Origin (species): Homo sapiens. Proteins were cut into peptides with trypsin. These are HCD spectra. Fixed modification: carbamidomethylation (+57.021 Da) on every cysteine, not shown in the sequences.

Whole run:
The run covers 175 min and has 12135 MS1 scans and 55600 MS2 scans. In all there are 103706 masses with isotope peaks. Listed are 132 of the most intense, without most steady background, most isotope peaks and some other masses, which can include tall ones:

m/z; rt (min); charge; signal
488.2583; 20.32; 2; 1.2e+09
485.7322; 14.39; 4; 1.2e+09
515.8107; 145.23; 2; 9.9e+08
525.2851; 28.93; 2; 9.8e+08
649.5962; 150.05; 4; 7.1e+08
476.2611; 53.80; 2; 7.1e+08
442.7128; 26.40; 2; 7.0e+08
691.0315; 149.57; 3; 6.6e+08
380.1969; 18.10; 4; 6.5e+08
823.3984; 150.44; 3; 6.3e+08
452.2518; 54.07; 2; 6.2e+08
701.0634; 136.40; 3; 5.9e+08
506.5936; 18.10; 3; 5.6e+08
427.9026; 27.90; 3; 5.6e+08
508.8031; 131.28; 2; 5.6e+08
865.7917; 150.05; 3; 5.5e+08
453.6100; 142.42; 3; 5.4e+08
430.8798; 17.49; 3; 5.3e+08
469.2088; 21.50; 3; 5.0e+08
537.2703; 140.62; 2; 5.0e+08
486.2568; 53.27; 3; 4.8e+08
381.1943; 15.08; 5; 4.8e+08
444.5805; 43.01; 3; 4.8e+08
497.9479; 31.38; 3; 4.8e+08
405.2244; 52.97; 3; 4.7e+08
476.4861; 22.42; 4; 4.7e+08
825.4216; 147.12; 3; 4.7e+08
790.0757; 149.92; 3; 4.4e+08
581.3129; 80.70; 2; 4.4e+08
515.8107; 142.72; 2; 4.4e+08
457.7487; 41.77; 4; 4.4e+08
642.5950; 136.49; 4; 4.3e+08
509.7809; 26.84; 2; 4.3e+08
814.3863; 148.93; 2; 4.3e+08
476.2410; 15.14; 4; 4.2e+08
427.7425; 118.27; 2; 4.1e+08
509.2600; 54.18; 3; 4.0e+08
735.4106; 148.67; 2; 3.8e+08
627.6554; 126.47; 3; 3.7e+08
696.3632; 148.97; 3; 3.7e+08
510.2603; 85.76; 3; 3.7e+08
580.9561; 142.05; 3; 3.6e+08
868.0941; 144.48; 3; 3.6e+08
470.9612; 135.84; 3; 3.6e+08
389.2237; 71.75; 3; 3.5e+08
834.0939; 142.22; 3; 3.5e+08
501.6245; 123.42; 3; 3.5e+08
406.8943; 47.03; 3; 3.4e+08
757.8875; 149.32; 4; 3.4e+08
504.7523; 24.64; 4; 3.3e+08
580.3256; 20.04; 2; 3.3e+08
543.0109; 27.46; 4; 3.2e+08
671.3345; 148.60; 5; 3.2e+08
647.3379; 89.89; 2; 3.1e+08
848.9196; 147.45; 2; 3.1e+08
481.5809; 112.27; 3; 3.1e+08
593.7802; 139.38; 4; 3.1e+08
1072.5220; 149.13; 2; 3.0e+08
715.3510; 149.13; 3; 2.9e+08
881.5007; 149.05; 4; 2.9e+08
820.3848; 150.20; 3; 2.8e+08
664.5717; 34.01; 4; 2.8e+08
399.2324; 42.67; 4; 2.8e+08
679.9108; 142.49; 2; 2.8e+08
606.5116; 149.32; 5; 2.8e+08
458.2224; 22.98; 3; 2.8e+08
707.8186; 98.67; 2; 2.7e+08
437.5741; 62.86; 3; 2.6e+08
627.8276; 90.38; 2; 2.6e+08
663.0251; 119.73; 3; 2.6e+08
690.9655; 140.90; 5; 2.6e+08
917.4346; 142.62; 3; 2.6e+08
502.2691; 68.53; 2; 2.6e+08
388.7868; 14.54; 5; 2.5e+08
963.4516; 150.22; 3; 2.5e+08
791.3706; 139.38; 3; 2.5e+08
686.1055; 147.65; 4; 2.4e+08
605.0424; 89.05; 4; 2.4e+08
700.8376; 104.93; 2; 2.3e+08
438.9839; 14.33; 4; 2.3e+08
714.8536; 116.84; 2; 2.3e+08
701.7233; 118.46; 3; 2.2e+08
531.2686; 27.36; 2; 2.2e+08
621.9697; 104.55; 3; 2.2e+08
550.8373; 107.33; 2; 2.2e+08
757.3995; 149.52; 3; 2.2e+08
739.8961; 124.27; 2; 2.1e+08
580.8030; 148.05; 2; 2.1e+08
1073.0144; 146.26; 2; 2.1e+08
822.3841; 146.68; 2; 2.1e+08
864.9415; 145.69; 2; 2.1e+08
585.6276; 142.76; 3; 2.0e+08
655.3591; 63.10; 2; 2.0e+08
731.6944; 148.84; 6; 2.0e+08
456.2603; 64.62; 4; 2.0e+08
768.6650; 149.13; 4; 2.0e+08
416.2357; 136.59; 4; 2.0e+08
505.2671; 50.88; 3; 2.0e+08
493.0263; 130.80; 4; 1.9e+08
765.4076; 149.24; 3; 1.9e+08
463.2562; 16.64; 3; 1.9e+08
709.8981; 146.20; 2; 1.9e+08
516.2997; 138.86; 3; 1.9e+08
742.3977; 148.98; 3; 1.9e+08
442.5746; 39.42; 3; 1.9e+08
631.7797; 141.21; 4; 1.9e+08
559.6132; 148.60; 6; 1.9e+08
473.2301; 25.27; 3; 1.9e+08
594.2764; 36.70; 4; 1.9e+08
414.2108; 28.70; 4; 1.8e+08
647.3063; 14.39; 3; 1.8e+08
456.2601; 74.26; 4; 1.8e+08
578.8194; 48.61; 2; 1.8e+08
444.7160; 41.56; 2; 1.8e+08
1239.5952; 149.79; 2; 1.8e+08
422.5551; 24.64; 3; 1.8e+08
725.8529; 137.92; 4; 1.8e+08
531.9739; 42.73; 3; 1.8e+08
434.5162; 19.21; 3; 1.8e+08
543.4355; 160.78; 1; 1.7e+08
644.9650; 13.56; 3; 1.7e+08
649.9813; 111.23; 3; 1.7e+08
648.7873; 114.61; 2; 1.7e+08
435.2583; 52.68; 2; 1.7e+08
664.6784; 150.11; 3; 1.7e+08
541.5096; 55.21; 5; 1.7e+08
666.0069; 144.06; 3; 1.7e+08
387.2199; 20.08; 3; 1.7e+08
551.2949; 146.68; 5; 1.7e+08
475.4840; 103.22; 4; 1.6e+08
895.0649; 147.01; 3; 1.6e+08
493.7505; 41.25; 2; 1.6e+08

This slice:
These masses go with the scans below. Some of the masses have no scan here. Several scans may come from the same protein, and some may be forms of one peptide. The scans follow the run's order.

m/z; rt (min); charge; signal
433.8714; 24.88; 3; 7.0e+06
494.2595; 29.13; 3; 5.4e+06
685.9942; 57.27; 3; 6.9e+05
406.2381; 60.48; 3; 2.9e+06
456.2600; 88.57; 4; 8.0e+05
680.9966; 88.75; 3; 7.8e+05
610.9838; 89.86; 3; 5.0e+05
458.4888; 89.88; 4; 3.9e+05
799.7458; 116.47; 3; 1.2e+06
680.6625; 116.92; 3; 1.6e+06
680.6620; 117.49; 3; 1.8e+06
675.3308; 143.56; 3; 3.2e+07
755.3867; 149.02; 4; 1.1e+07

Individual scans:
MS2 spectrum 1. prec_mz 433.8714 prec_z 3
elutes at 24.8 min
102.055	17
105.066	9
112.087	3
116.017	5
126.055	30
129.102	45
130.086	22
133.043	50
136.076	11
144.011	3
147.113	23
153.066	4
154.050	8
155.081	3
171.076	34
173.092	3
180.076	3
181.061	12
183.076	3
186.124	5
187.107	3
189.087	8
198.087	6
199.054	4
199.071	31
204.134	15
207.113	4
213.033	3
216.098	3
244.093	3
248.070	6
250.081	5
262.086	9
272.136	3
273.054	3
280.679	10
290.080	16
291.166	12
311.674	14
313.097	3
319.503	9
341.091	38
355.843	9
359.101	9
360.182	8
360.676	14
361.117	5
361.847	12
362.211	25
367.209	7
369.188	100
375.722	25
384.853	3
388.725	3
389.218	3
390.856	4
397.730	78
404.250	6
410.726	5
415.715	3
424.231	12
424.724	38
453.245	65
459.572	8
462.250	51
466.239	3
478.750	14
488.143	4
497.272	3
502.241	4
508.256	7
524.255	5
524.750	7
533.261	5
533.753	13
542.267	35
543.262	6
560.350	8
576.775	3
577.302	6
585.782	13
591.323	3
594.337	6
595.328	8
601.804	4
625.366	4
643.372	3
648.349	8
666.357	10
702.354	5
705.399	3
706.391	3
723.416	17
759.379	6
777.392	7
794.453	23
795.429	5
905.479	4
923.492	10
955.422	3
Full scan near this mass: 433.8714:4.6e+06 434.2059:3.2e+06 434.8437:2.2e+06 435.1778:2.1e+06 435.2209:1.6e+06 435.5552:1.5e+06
Sequences that fit:
#1 ESCEAYRLSGK, probability 99%
Marked peaks: {"147.113": "y1", "204.134": "y2", "291.166": "y3", "404.250": "y4", "560.350": "y5", "280.679": "y5²⁺", "723.416": "y6", "362.211": "y6²⁺", "794.453": "y7", "397.730": "y7²⁺", "923.492": "y8", "462.250": "y8²⁺", "542.267": "y9²⁺", "361.847": "y9³⁺", "585.782": "y10²⁺", "390.856": "y10³⁺", "129.102": "y1-H2O", "130.086": "y1-NH3", "186.124": "y2-H2O", "187.107": "y2-NH3", "705.399": "y6-H2O", "706.391": "y6-NH3", "388.725": "y7-H2O²⁺", "389.218": "y7-NH3²⁺", "905.479": "y8-H2O", "453.245": "y8-H2O²⁺", "533.261": "y9-H2O²⁺", "533.753": "y9-NH3²⁺", "576.775": "y10-H2O²⁺", "199.071": "b2-H2O", "359.101": "b3-H2O", "488.143": "b4-H2O", "102.055": "a1", "189.087": "a2", "248.070": "internal-SC", "262.086": "internal-CE-CO", "290.080": "internal-CE", "361.117": "internal-CEA", "112.087": "imm R-NH3", "133.043": "imm C(cam)", "136.076": "imm Y"}

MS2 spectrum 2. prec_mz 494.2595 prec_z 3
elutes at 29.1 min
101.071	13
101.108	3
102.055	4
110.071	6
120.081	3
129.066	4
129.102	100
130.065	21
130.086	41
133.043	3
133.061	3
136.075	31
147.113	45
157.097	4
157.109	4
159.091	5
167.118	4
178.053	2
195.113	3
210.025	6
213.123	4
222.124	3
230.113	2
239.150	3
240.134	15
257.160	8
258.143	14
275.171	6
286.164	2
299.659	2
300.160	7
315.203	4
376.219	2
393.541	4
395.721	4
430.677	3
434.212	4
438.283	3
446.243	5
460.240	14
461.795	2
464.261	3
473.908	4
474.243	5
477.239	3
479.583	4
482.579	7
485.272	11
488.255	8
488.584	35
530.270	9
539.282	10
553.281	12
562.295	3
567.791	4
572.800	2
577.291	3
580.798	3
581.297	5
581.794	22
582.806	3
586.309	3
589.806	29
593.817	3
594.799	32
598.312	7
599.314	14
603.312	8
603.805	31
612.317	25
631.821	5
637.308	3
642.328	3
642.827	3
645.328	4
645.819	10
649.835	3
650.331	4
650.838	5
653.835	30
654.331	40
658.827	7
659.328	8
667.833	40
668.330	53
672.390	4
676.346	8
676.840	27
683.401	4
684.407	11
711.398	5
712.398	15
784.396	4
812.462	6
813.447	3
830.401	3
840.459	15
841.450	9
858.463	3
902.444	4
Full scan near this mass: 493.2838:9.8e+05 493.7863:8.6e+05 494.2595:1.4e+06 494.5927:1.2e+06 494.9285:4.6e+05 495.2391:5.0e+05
Sequences that fit:
#1 YNRISREWTQK, probability 99%
Marked peaks: {"147.113": "y1", "275.171": "y2", "376.219": "y3", "562.295": "y4", "434.212": "b3", "395.721": "b6²⁺", "460.240": "b7²⁺", "553.281": "b8²⁺", "603.805": "b9²⁺", "667.833": "b10²⁺", "129.102": "y1-H2O", "130.086": "y1-NH3", "257.160": "y2-H2O", "258.143": "y2-NH3", "593.817": "y9-NH3²⁺", "650.838": "y10-NH3²⁺", "530.270": "b4-NH3", "902.444": "b7-NH3", "594.799": "b9-H2O²⁺", "658.827": "b10-H2O²⁺", "488.255": "precursor-H2O³⁺", "488.584": "precursor-NH3³⁺", "101.071": "imm Q", "101.108": "imm K", "102.055": "imm E", "136.075": "imm Y", "159.091": "imm W", "659.328": "b10-H2O²⁺ 13C", "668.330": "b10²⁺ 13C"}

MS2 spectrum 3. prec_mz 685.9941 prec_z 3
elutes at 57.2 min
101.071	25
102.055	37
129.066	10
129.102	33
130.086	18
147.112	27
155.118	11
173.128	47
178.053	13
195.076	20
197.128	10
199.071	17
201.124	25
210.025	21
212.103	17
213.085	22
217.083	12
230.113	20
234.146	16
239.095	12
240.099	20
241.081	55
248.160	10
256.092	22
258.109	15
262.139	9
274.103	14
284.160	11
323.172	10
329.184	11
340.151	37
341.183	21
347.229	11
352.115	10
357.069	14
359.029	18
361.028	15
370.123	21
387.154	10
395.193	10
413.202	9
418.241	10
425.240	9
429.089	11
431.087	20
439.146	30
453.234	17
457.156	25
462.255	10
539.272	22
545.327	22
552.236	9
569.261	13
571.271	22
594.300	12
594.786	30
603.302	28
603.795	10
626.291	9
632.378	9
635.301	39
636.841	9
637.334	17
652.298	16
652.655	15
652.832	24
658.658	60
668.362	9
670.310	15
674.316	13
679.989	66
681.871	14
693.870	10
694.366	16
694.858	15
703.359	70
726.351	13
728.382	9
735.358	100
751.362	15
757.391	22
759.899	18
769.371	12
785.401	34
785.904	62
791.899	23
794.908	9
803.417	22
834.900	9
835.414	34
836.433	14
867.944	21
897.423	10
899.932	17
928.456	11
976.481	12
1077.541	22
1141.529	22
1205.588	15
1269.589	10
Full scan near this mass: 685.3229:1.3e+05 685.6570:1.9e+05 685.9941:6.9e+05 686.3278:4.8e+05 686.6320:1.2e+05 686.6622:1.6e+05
Sequences that fit:
#1 QEESITVQTM(ox)M(ox)NTLRDK, probability 99%
Marked peaks: {"147.112": "y1", "262.139": "y2", "418.241": "y3", "632.378": "y5", "1141.529": "y9", "571.271": "y9²⁺", "1269.589": "y10", "635.301": "y10²⁺", "735.358": "y12²⁺", "791.899": "y13²⁺", "835.414": "y14²⁺", "899.932": "y15²⁺", "258.109": "b2", "387.154": "b3", "129.102": "y1-H2O", "130.086": "y1-NH3", "976.481": "y8-CH4SO", "1077.541": "y9-CH4SO", "539.272": "y9-CH4SO²⁺", "1205.588": "y10-CH4SO", "603.302": "y10-CH4SO²⁺", "626.291": "y10-H2O²⁺", "703.359": "y12-CH4SO²⁺", "726.351": "y12-H2O²⁺", "759.899": "y13-CH4SO²⁺", "803.417": "y14-CH4SO²⁺", "240.099": "b2-H2O", "241.081": "b2-NH3", "370.123": "b3-NH3", "457.156": "b4-NH3", "569.261": "b5-H2O", "670.310": "b6-H2O", "769.371": "b7-H2O", "897.423": "b8-H2O", "101.071": "a1", "230.113": "a2", "679.989": "precursor-H2O³⁺", "329.184": "internal-TVQ", "102.055": "imm E"}

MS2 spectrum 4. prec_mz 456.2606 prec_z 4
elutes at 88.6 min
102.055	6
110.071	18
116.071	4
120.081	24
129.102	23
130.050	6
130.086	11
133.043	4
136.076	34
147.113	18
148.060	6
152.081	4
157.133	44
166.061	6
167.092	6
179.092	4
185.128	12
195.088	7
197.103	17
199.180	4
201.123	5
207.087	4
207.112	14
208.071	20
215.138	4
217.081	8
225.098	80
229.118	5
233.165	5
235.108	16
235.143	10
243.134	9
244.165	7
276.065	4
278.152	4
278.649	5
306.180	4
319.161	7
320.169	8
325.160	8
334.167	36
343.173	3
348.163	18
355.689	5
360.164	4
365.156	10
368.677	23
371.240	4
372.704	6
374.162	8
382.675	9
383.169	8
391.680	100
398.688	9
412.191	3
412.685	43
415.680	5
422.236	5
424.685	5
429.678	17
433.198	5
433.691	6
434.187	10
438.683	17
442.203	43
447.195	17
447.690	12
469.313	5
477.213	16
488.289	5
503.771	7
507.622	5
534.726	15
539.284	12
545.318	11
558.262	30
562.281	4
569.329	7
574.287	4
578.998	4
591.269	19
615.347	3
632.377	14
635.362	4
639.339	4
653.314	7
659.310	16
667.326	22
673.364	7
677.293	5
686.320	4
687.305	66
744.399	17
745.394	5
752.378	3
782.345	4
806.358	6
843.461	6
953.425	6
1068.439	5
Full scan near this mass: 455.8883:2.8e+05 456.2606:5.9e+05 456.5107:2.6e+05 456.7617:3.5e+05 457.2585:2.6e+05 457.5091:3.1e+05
Sequences that fit:
#1 KVIQYLAYVASSHKSK, probability 90%
Marked peaks: {"147.113": "y1", "673.364": "y6", "744.399": "y7", "372.704": "y7²⁺", "843.461": "y8", "422.236": "y8²⁺", "503.771": "y9²⁺", "539.284": "y10²⁺", "469.313": "b4", "632.377": "b5", "129.102": "y1-H2O", "130.086": "y1-NH3", "615.347": "b5-NH3", "110.071": "imm H", "136.076": "imm Y"}

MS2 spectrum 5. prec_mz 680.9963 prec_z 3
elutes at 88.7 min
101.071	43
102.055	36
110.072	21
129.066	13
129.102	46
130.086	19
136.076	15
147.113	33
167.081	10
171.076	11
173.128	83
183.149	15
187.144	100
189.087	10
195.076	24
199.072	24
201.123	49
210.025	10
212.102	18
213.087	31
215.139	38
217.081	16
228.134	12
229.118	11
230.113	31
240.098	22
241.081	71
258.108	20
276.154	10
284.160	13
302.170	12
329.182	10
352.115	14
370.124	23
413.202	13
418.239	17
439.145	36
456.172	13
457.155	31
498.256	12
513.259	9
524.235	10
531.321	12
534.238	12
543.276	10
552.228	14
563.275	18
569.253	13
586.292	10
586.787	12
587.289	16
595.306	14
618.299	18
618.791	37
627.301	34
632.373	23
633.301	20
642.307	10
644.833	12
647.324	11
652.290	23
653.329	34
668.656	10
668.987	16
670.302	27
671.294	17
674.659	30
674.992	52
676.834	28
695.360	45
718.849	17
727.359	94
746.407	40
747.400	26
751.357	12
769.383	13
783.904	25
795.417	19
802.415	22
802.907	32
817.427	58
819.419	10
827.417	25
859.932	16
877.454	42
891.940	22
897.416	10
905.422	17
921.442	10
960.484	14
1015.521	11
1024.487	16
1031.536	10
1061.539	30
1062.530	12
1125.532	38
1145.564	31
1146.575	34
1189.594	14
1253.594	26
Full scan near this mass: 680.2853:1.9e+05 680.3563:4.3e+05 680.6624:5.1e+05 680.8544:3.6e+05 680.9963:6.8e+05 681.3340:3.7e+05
Sequences that fit:
#1 QEESITVQTM(ox)MNTLRDK as its M+1 isotope, probability 98%
Marked peaks: {"147.113": "y1", "418.239": "y3", "531.321": "y4", "632.373": "y5", "746.407": "y6", "877.454": "y7", "1024.487": "y8", "1125.532": "y9", "563.275": "y9²⁺", "1253.594": "y10", "627.301": "y10²⁺", "676.834": "y11²⁺", "727.359": "y12²⁺", "783.904": "y13²⁺", "827.417": "y14²⁺", "891.940": "y15²⁺", "258.108": "b2", "129.102": "y1-H2O", "130.086": "y1-NH3", "960.484": "y8-CH4SO", "1061.539": "y9-CH4SO", "1189.594": "y10-CH4SO", "595.306": "y10-CH4SO²⁺", "618.299": "y10-H2O²⁺", "618.791": "y10-NH3²⁺", "644.833": "y11-CH4SO²⁺", "695.360": "y12-CH4SO²⁺", "718.849": "y12-NH3²⁺", "795.417": "y14-CH4SO²⁺", "240.098": "b2-H2O", "241.081": "b2-NH3", "370.124": "b3-NH3", "456.172": "b4-H2O", "457.155": "b4-NH3", "569.253": "b5-H2O", "670.302": "b6-H2O", "671.294": "b6-NH3", "101.071": "a1", "230.113": "a2", "674.659": "precursor-H2O³⁺", "674.992": "precursor-NH3³⁺", "173.128": "internal-SI-CO", "187.144": "internal-IT-CO", "189.087": "internal-ES-CO", "199.072": "internal-ES-H2O", "201.123": "internal-SI", "215.139": "internal-IT", "217.081": "internal-ES", "228.134": "internal-VQ", "284.160": "internal-SIT-H2O", "302.170": "internal-SIT", "329.182": "internal-TVQ", "102.055": "imm E"}

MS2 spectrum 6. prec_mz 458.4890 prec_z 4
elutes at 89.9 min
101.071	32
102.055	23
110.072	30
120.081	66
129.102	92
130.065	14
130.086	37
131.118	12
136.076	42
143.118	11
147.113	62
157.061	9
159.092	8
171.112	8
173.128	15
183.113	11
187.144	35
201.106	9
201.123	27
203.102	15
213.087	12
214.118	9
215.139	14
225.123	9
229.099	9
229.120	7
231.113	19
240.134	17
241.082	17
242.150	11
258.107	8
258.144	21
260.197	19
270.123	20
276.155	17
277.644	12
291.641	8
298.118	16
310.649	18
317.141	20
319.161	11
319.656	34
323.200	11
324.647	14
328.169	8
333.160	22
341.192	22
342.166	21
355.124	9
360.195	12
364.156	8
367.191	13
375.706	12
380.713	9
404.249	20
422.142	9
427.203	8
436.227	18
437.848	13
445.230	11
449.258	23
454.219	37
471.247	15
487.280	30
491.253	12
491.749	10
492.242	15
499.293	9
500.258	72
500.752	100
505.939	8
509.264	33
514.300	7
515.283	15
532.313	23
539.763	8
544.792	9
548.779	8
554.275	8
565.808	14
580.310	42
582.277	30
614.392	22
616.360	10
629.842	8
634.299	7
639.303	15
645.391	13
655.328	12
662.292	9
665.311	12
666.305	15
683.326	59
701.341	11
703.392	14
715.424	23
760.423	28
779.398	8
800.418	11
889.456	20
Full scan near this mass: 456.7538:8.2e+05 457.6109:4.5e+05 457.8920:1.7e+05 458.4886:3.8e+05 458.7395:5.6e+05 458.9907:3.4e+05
Sequences that fit:
#1 EWRQTLQEDLQKEK, probability 99%
Marked peaks: {"147.113": "y1", "276.155": "y2", "404.249": "y3", "532.313": "y4", "645.391": "y5", "323.200": "y5²⁺", "760.423": "y6", "380.713": "y6²⁺", "889.456": "y7", "445.230": "y7²⁺", "509.264": "y8²⁺", "565.808": "y9²⁺", "505.939": "y12³⁺", "701.341": "b5", "129.102": "y1-H2O", "130.086": "y1-NH3", "258.144": "y2-H2O", "514.300": "y4-H2O", "515.283": "y4-NH3", "436.227": "y7-H2O²⁺", "500.258": "y8-H2O²⁺", "500.752": "y8-NH3²⁺", "298.118": "b2-H2O", "454.219": "b3-H2O", "582.277": "b4-H2O", "291.641": "b4-H2O²⁺", "683.326": "b5-H2O", "342.166": "b5-H2O²⁺", "102.055": "a1", "471.247": "internal-WRQ", "101.071": "imm Q", "159.092": "imm W"}

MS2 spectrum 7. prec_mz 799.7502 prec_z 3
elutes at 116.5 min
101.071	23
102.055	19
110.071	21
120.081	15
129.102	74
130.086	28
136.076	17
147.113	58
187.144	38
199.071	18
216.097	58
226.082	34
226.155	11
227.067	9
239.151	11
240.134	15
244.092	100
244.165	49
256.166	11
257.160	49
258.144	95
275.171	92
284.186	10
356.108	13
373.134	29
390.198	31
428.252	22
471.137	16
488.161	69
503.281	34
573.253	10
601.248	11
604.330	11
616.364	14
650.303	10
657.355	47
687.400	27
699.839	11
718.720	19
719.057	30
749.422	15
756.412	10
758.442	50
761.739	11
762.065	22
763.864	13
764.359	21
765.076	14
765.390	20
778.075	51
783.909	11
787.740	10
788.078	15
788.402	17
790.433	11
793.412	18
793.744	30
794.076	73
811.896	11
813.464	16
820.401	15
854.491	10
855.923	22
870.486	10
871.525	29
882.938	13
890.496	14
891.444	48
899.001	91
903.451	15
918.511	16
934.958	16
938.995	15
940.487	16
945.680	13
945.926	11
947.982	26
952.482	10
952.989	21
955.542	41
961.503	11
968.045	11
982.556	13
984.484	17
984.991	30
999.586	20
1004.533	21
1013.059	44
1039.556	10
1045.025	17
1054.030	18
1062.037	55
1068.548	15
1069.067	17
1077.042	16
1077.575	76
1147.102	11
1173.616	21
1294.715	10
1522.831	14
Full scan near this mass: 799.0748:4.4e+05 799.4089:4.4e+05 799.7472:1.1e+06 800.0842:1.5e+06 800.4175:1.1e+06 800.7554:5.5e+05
Sequences that fit:
#1 NEEDIGNKERNVQIAAILDQK, probability 99%
Marked peaks: {"147.113": "y1", "275.171": "y2", "390.198": "y3", "503.281": "y4", "616.364": "y5", "687.400": "y6", "758.442": "y7", "871.525": "y8", "999.586": "y9", "749.422": "y13²⁺", "813.464": "y14²⁺", "870.486": "y15²⁺", "899.001": "y16²⁺", "955.542": "y17²⁺", "1013.059": "y18²⁺", "1077.575": "y19²⁺", "718.720": "y19³⁺", "761.739": "y20³⁺", "244.092": "b2", "373.134": "b3", "488.161": "b4", "601.248": "b5", "650.303": "b11²⁺", "699.839": "b12²⁺", "763.864": "b13²⁺", "820.401": "b14²⁺", "855.923": "b15²⁺", "891.444": "b16²⁺", "947.982": "b17²⁺", "1004.533": "b18²⁺", "1062.037": "b19²⁺", "129.102": "y1-H2O", "130.086": "y1-NH3", "257.160": "y2-H2O", "258.144": "y2-NH3", "854.491": "y8-NH3", "982.556": "y9-NH3", "890.496": "y16-NH3²⁺", "1069.067": "y19-NH3²⁺", "226.082": "b2-H2O", "227.067": "b2-NH3", "356.108": "b3-NH3", "471.137": "b4-NH3", "811.896": "b14-NH3²⁺", "882.938": "b16-NH3²⁺", "216.097": "a2", "573.253": "a5", "793.744": "precursor-H2O³⁺", "794.076": "precursor-NH3³⁺", "256.166": "internal-IAA", "101.071": "imm Q", "102.055": "imm E", "719.057": "y19³⁺ 13C"}

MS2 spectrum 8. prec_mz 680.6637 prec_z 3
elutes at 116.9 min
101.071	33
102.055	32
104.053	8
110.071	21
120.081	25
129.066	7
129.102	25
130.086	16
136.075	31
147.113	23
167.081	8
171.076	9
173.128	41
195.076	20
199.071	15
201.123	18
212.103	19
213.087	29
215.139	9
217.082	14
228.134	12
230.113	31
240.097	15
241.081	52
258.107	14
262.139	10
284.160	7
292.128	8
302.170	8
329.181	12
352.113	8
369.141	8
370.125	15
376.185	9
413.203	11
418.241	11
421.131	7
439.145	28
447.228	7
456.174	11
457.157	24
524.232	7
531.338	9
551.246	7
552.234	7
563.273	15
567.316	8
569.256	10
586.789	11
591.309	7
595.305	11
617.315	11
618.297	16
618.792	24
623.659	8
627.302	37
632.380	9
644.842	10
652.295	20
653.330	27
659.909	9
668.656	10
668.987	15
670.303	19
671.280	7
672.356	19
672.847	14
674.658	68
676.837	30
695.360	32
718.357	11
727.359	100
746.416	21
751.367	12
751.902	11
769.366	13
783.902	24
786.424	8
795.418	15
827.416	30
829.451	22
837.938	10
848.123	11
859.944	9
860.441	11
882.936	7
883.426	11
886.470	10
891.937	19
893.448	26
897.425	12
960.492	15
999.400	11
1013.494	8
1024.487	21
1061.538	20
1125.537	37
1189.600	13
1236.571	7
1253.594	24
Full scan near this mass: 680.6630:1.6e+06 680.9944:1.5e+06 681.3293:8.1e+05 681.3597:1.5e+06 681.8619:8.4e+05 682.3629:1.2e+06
Against scan 3, the neutral mass is about 15.99 Da lighter. The peaks in common include scan 3's b2, y1, y2 and y3. Shifted by that mass, divided by the ion's charge: scan 3's y9 to 1125.537, y9²⁺ to 563.273, y10 to 1253.594, y10²⁺ to 627.302, y12²⁺ to 727.359.
Sequences that fit:
#1 QEESITVQTMM(ox)NTLRDK, probability 99%
Marked peaks: {"147.113": "y1", "262.139": "y2", "418.241": "y3", "746.416": "y6", "893.448": "y7", "447.228": "y7²⁺", "1024.487": "y8", "1125.537": "y9", "563.273": "y9²⁺", "1253.594": "y10", "627.302": "y10²⁺", "676.837": "y11²⁺", "727.359": "y12²⁺", "783.902": "y13²⁺", "827.416": "y14²⁺", "891.937": "y15²⁺", "258.107": "b2", "129.102": "y1-H2O", "130.086": "y1-NH3", "829.451": "y7-CH4SO", "960.492": "y8-CH4SO", "1061.538": "y9-CH4SO", "1189.600": "y10-CH4SO", "1236.571": "y10-NH3", "595.305": "y10-CH4SO²⁺", "618.297": "y10-H2O²⁺", "618.792": "y10-NH3²⁺", "695.360": "y12-CH4SO²⁺", "718.357": "y12-H2O²⁺", "751.902": "y13-CH4SO²⁺", "795.418": "y14-CH4SO²⁺", "859.944": "y15-CH4SO²⁺", "882.936": "y15-H2O²⁺", "883.426": "y15-NH3²⁺", "240.097": "b2-H2O", "241.081": "b2-NH3", "369.141": "b3-H2O", "370.125": "b3-NH3", "456.174": "b4-H2O", "457.157": "b4-NH3", "569.256": "b5-H2O", "670.303": "b6-H2O", "769.366": "b7-H2O", "897.425": "b8-H2O", "101.071": "a1", "230.113": "a2", "674.658": "precursor-H2O³⁺", "173.128": "internal-SI-CO", "199.071": "internal-ES-H2O", "201.123": "internal-SI", "215.139": "internal-IT", "217.082": "internal-ES", "228.134": "internal-VQ", "284.160": "internal-SIT-H2O", "302.170": "internal-SIT", "329.181": "internal-TVQ", "102.055": "imm E", "104.053": "imm M", "860.441": "y15-CH4SO²⁺ 13C"}

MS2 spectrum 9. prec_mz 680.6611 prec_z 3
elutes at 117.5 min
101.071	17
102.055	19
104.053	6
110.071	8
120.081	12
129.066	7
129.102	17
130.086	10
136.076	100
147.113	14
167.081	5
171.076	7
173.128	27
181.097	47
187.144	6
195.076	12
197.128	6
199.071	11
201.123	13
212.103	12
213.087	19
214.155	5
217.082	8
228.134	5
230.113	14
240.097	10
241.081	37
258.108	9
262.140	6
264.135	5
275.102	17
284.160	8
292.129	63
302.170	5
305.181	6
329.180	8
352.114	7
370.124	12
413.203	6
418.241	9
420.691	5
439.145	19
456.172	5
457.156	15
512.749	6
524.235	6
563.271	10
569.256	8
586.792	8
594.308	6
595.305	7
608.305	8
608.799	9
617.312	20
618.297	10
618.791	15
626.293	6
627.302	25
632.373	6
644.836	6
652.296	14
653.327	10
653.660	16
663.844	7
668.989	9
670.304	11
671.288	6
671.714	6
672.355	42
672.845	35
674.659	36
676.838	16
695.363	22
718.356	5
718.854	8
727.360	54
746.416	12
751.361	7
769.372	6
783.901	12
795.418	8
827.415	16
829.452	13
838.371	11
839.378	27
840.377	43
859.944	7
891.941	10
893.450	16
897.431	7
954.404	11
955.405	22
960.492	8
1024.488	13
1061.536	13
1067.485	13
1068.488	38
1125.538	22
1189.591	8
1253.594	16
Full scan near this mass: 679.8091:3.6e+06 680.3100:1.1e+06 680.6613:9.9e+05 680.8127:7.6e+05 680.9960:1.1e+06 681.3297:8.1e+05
The same precursor as scan 8. Shared peaks include scan 8's y9²⁺, y10, y10²⁺, y11²⁺, y12²⁺, y13²⁺, y14²⁺ and y15²⁺.
Sequences that fit:
#1 QEESITVQTMM(ox)NTLRDK, probability 98%
Marked peaks: {"147.113": "y1", "262.140": "y2", "418.241": "y3", "632.373": "y5", "746.416": "y6", "893.450": "y7", "1024.488": "y8", "512.749": "y8²⁺", "1125.538": "y9", "563.271": "y9²⁺", "1253.594": "y10", "627.302": "y10²⁺", "676.838": "y11²⁺", "727.360": "y12²⁺", "783.901": "y13²⁺", "827.415": "y14²⁺", "891.941": "y15²⁺", "258.108": "b2", "129.102": "y1-H2O", "130.086": "y1-NH3", "829.452": "y7-CH4SO", "960.492": "y8-CH4SO", "1061.536": "y9-CH4SO", "1189.591": "y10-CH4SO", "595.305": "y10-CH4SO²⁺", "618.297": "y10-H2O²⁺", "618.791": "y10-NH3²⁺", "644.836": "y11-CH4SO²⁺", "695.363": "y12-CH4SO²⁺", "718.356": "y12-H2O²⁺", "718.854": "y12-NH3²⁺", "795.418": "y14-CH4SO²⁺", "859.944": "y15-CH4SO²⁺", "240.097": "b2-H2O", "241.081": "b2-NH3", "370.124": "b3-NH3", "456.172": "b4-H2O", "457.156": "b4-NH3", "569.256": "b5-H2O", "670.304": "b6-H2O", "671.288": "b6-NH3", "769.372": "b7-H2O", "897.431": "b8-H2O", "101.071": "a1", "230.113": "a2", "674.659": "precursor-H2O³⁺", "284.160": "internal-SIT-H2O", "302.170": "internal-SIT", "329.180": "internal-TVQ", "102.055": "imm E", "104.053": "imm M"}

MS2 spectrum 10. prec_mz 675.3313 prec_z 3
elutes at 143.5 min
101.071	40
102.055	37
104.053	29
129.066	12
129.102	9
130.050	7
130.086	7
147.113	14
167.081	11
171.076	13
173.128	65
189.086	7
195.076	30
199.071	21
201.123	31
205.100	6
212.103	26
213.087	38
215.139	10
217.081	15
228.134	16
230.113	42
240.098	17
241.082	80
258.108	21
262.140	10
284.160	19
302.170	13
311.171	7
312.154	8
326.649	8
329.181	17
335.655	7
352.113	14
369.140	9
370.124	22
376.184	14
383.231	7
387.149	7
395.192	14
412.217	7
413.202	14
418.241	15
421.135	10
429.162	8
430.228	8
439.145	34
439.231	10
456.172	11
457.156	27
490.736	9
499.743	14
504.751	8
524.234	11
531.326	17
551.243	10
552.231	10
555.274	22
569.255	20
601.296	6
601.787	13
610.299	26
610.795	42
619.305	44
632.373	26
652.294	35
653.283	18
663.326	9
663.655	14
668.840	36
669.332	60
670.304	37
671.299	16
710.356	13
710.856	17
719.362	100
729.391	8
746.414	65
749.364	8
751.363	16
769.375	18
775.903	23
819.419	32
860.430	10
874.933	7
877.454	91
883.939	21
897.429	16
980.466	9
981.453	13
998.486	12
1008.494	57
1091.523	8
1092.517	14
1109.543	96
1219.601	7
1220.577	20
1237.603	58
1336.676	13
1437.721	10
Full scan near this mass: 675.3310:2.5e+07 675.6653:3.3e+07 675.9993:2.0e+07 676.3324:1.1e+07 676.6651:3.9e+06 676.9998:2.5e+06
Compared with scan 9, the neutral mass is about 15.99 Da lighter. The peaks in common include scan 9's b2, y1, y2, y3, y5 and y6. Shifted by that mass, divided by the ion's charge: scan 9's y7 to 877.454, y8 to 1008.494, y8²⁺ to 504.751, y9 to 1109.543, y9²⁺ to 555.274.
Sequences that fit:
#1 QEESITVQTMMNTLRDK, probability 99%
Marked peaks: {"147.113": "y1", "262.140": "y2", "418.241": "y3", "531.326": "y4", "632.373": "y5", "746.414": "y6", "877.454": "y7", "439.231": "y7²⁺", "1008.494": "y8", "504.751": "y8²⁺", "1109.543": "y9", "555.274": "y9²⁺", "1237.603": "y10", "619.305": "y10²⁺", "1336.676": "y11", "668.840": "y11²⁺", "1437.721": "y12", "719.362": "y12²⁺", "775.903": "y13²⁺", "819.419": "y14²⁺", "883.939": "y15²⁺", "258.108": "b2", "387.149": "b3", "129.102": "y1-H2O", "130.086": "y1-NH3", "729.391": "y6-NH3", "860.430": "y7-NH3", "430.228": "y7-H2O²⁺", "1091.523": "y9-H2O", "1092.517": "y9-NH3", "1219.601": "y10-H2O", "1220.577": "y10-NH3", "610.299": "y10-H2O²⁺", "610.795": "y10-NH3²⁺", "710.356": "y12-H2O²⁺", "710.856": "y12-NH3²⁺", "874.933": "y15-H2O²⁺", "240.098": "b2-H2O", "241.082": "b2-NH3", "369.140": "b3-H2O", "370.124": "b3-NH3", "456.172": "b4-H2O", "457.156": "b4-NH3", "569.255": "b5-H2O", "670.304": "b6-H2O", "769.375": "b7-H2O", "897.429": "b8-H2O", "998.486": "b9-H2O", "101.071": "a1", "230.113": "a2", "669.332": "precursor-H2O³⁺", "173.128": "internal-SI-CO", "189.086": "internal-ES-CO", "199.071": "internal-ES-H2O", "201.123": "internal-SI", "215.139": "internal-IT", "217.081": "internal-ES", "228.134": "internal-VQ", "284.160": "internal-SIT-H2O", "302.170": "internal-SIT", "311.171": "internal-TVQ-H2O", "329.181": "internal-TVQ", "102.055": "imm E", "104.053": "imm M"}

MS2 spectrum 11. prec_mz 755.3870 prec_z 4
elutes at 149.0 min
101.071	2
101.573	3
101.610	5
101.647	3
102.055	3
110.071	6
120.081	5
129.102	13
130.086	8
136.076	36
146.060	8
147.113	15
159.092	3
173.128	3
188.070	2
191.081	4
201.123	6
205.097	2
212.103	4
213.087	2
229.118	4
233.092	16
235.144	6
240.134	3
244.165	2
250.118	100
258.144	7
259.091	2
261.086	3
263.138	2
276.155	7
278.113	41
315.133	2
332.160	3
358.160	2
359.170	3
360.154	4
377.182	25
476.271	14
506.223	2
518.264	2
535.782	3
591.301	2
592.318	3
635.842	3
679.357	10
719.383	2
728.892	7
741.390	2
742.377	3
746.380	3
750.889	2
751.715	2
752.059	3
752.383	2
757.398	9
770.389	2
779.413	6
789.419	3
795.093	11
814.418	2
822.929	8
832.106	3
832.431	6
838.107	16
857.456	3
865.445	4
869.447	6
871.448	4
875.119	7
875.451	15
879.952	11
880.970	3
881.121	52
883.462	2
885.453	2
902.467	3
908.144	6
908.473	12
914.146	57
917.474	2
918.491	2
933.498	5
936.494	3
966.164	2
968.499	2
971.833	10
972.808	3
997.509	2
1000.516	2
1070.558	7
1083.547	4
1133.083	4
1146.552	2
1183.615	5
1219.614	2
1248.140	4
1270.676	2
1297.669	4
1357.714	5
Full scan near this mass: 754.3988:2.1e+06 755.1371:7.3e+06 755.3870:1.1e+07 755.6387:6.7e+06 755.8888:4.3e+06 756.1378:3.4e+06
Sequences that fit:
#1 NYVEELNRQLNSTVSSLHSRVDSLEK as its M+1 isotope, probability 98%
Marked peaks: {"147.113": "y1", "276.155": "y2", "476.271": "y4", "591.301": "y5", "933.498": "y8", "1070.558": "y9", "535.782": "y9²⁺", "1270.676": "y11", "635.842": "y11²⁺", "1357.714": "y12", "679.357": "y12²⁺", "728.892": "y13²⁺", "779.413": "y14²⁺", "822.929": "y15²⁺", "879.952": "y16²⁺", "936.494": "y17²⁺", "1000.516": "y18²⁺", "719.383": "y19³⁺", "757.398": "y20³⁺", "795.093": "y21³⁺", "838.107": "y22³⁺", "881.121": "y23³⁺", "914.146": "y24³⁺", "968.499": "y25³⁺", "278.113": "b2", "377.182": "b3", "506.223": "b4", "1146.552": "b9", "129.102": "y1-H2O", "130.086": "y1-NH3", "258.144": "y2-H2O", "814.418": "y15-NH3²⁺", "1183.615": "y21-NH3²⁺", "1248.140": "y22-NH3²⁺", "261.086": "b2-NH3", "359.170": "b3-H2O", "360.154": "b3-NH3", "250.118": "a2", "173.128": "internal-TV-CO", "201.123": "internal-TV", "229.118": "internal-VE", "235.144": "internal-YV-CO", "259.091": "internal-EE", "263.138": "internal-YV", "358.160": "internal-VEE", "101.071": "imm Q", "102.055": "imm E", "110.071": "imm H", "136.076": "imm Y"}

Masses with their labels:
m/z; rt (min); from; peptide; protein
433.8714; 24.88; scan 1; ESCEAYRLSGK; CNTNAP1
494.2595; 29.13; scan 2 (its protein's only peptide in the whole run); YNRISREWTQK; UBE2D3 (rests on one peptide)
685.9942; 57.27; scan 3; QEESITVQTM(ox)M(ox)NTLRDK; SCRN1
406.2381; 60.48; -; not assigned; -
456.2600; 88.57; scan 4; KVIQYLAYVASSHKSK; MYH9
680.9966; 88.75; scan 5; QEESITVQTM(ox)MNTLRDK as its M+1 isotope; SCRN1
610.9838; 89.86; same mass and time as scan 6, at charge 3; EWRQTLQEDLQKEK; RUFY2
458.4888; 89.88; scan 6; EWRQTLQEDLQKEK; RUFY2
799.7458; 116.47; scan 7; NEEDIGNKERNVQIAAILDQK; RUFY2
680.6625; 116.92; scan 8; QEESITVQTMM(ox)NTLRDK; SCRN1
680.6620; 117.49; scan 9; QEESITVQTMM(ox)NTLRDK; SCRN1
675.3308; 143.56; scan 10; QEESITVQTMMNTLRDK; SCRN1
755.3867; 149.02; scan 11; NYVEELNRQLNSTVSSLHSRVDSLEK as its M+1 isotope; RUFY2

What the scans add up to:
- Scans 6, 7 and 11: 3 peptides of RUN and FYVE domain-containing protein 2 (RUFY2, Q8WXA3). These scans cover residues 186-232 and 454-467 of its 606 residues.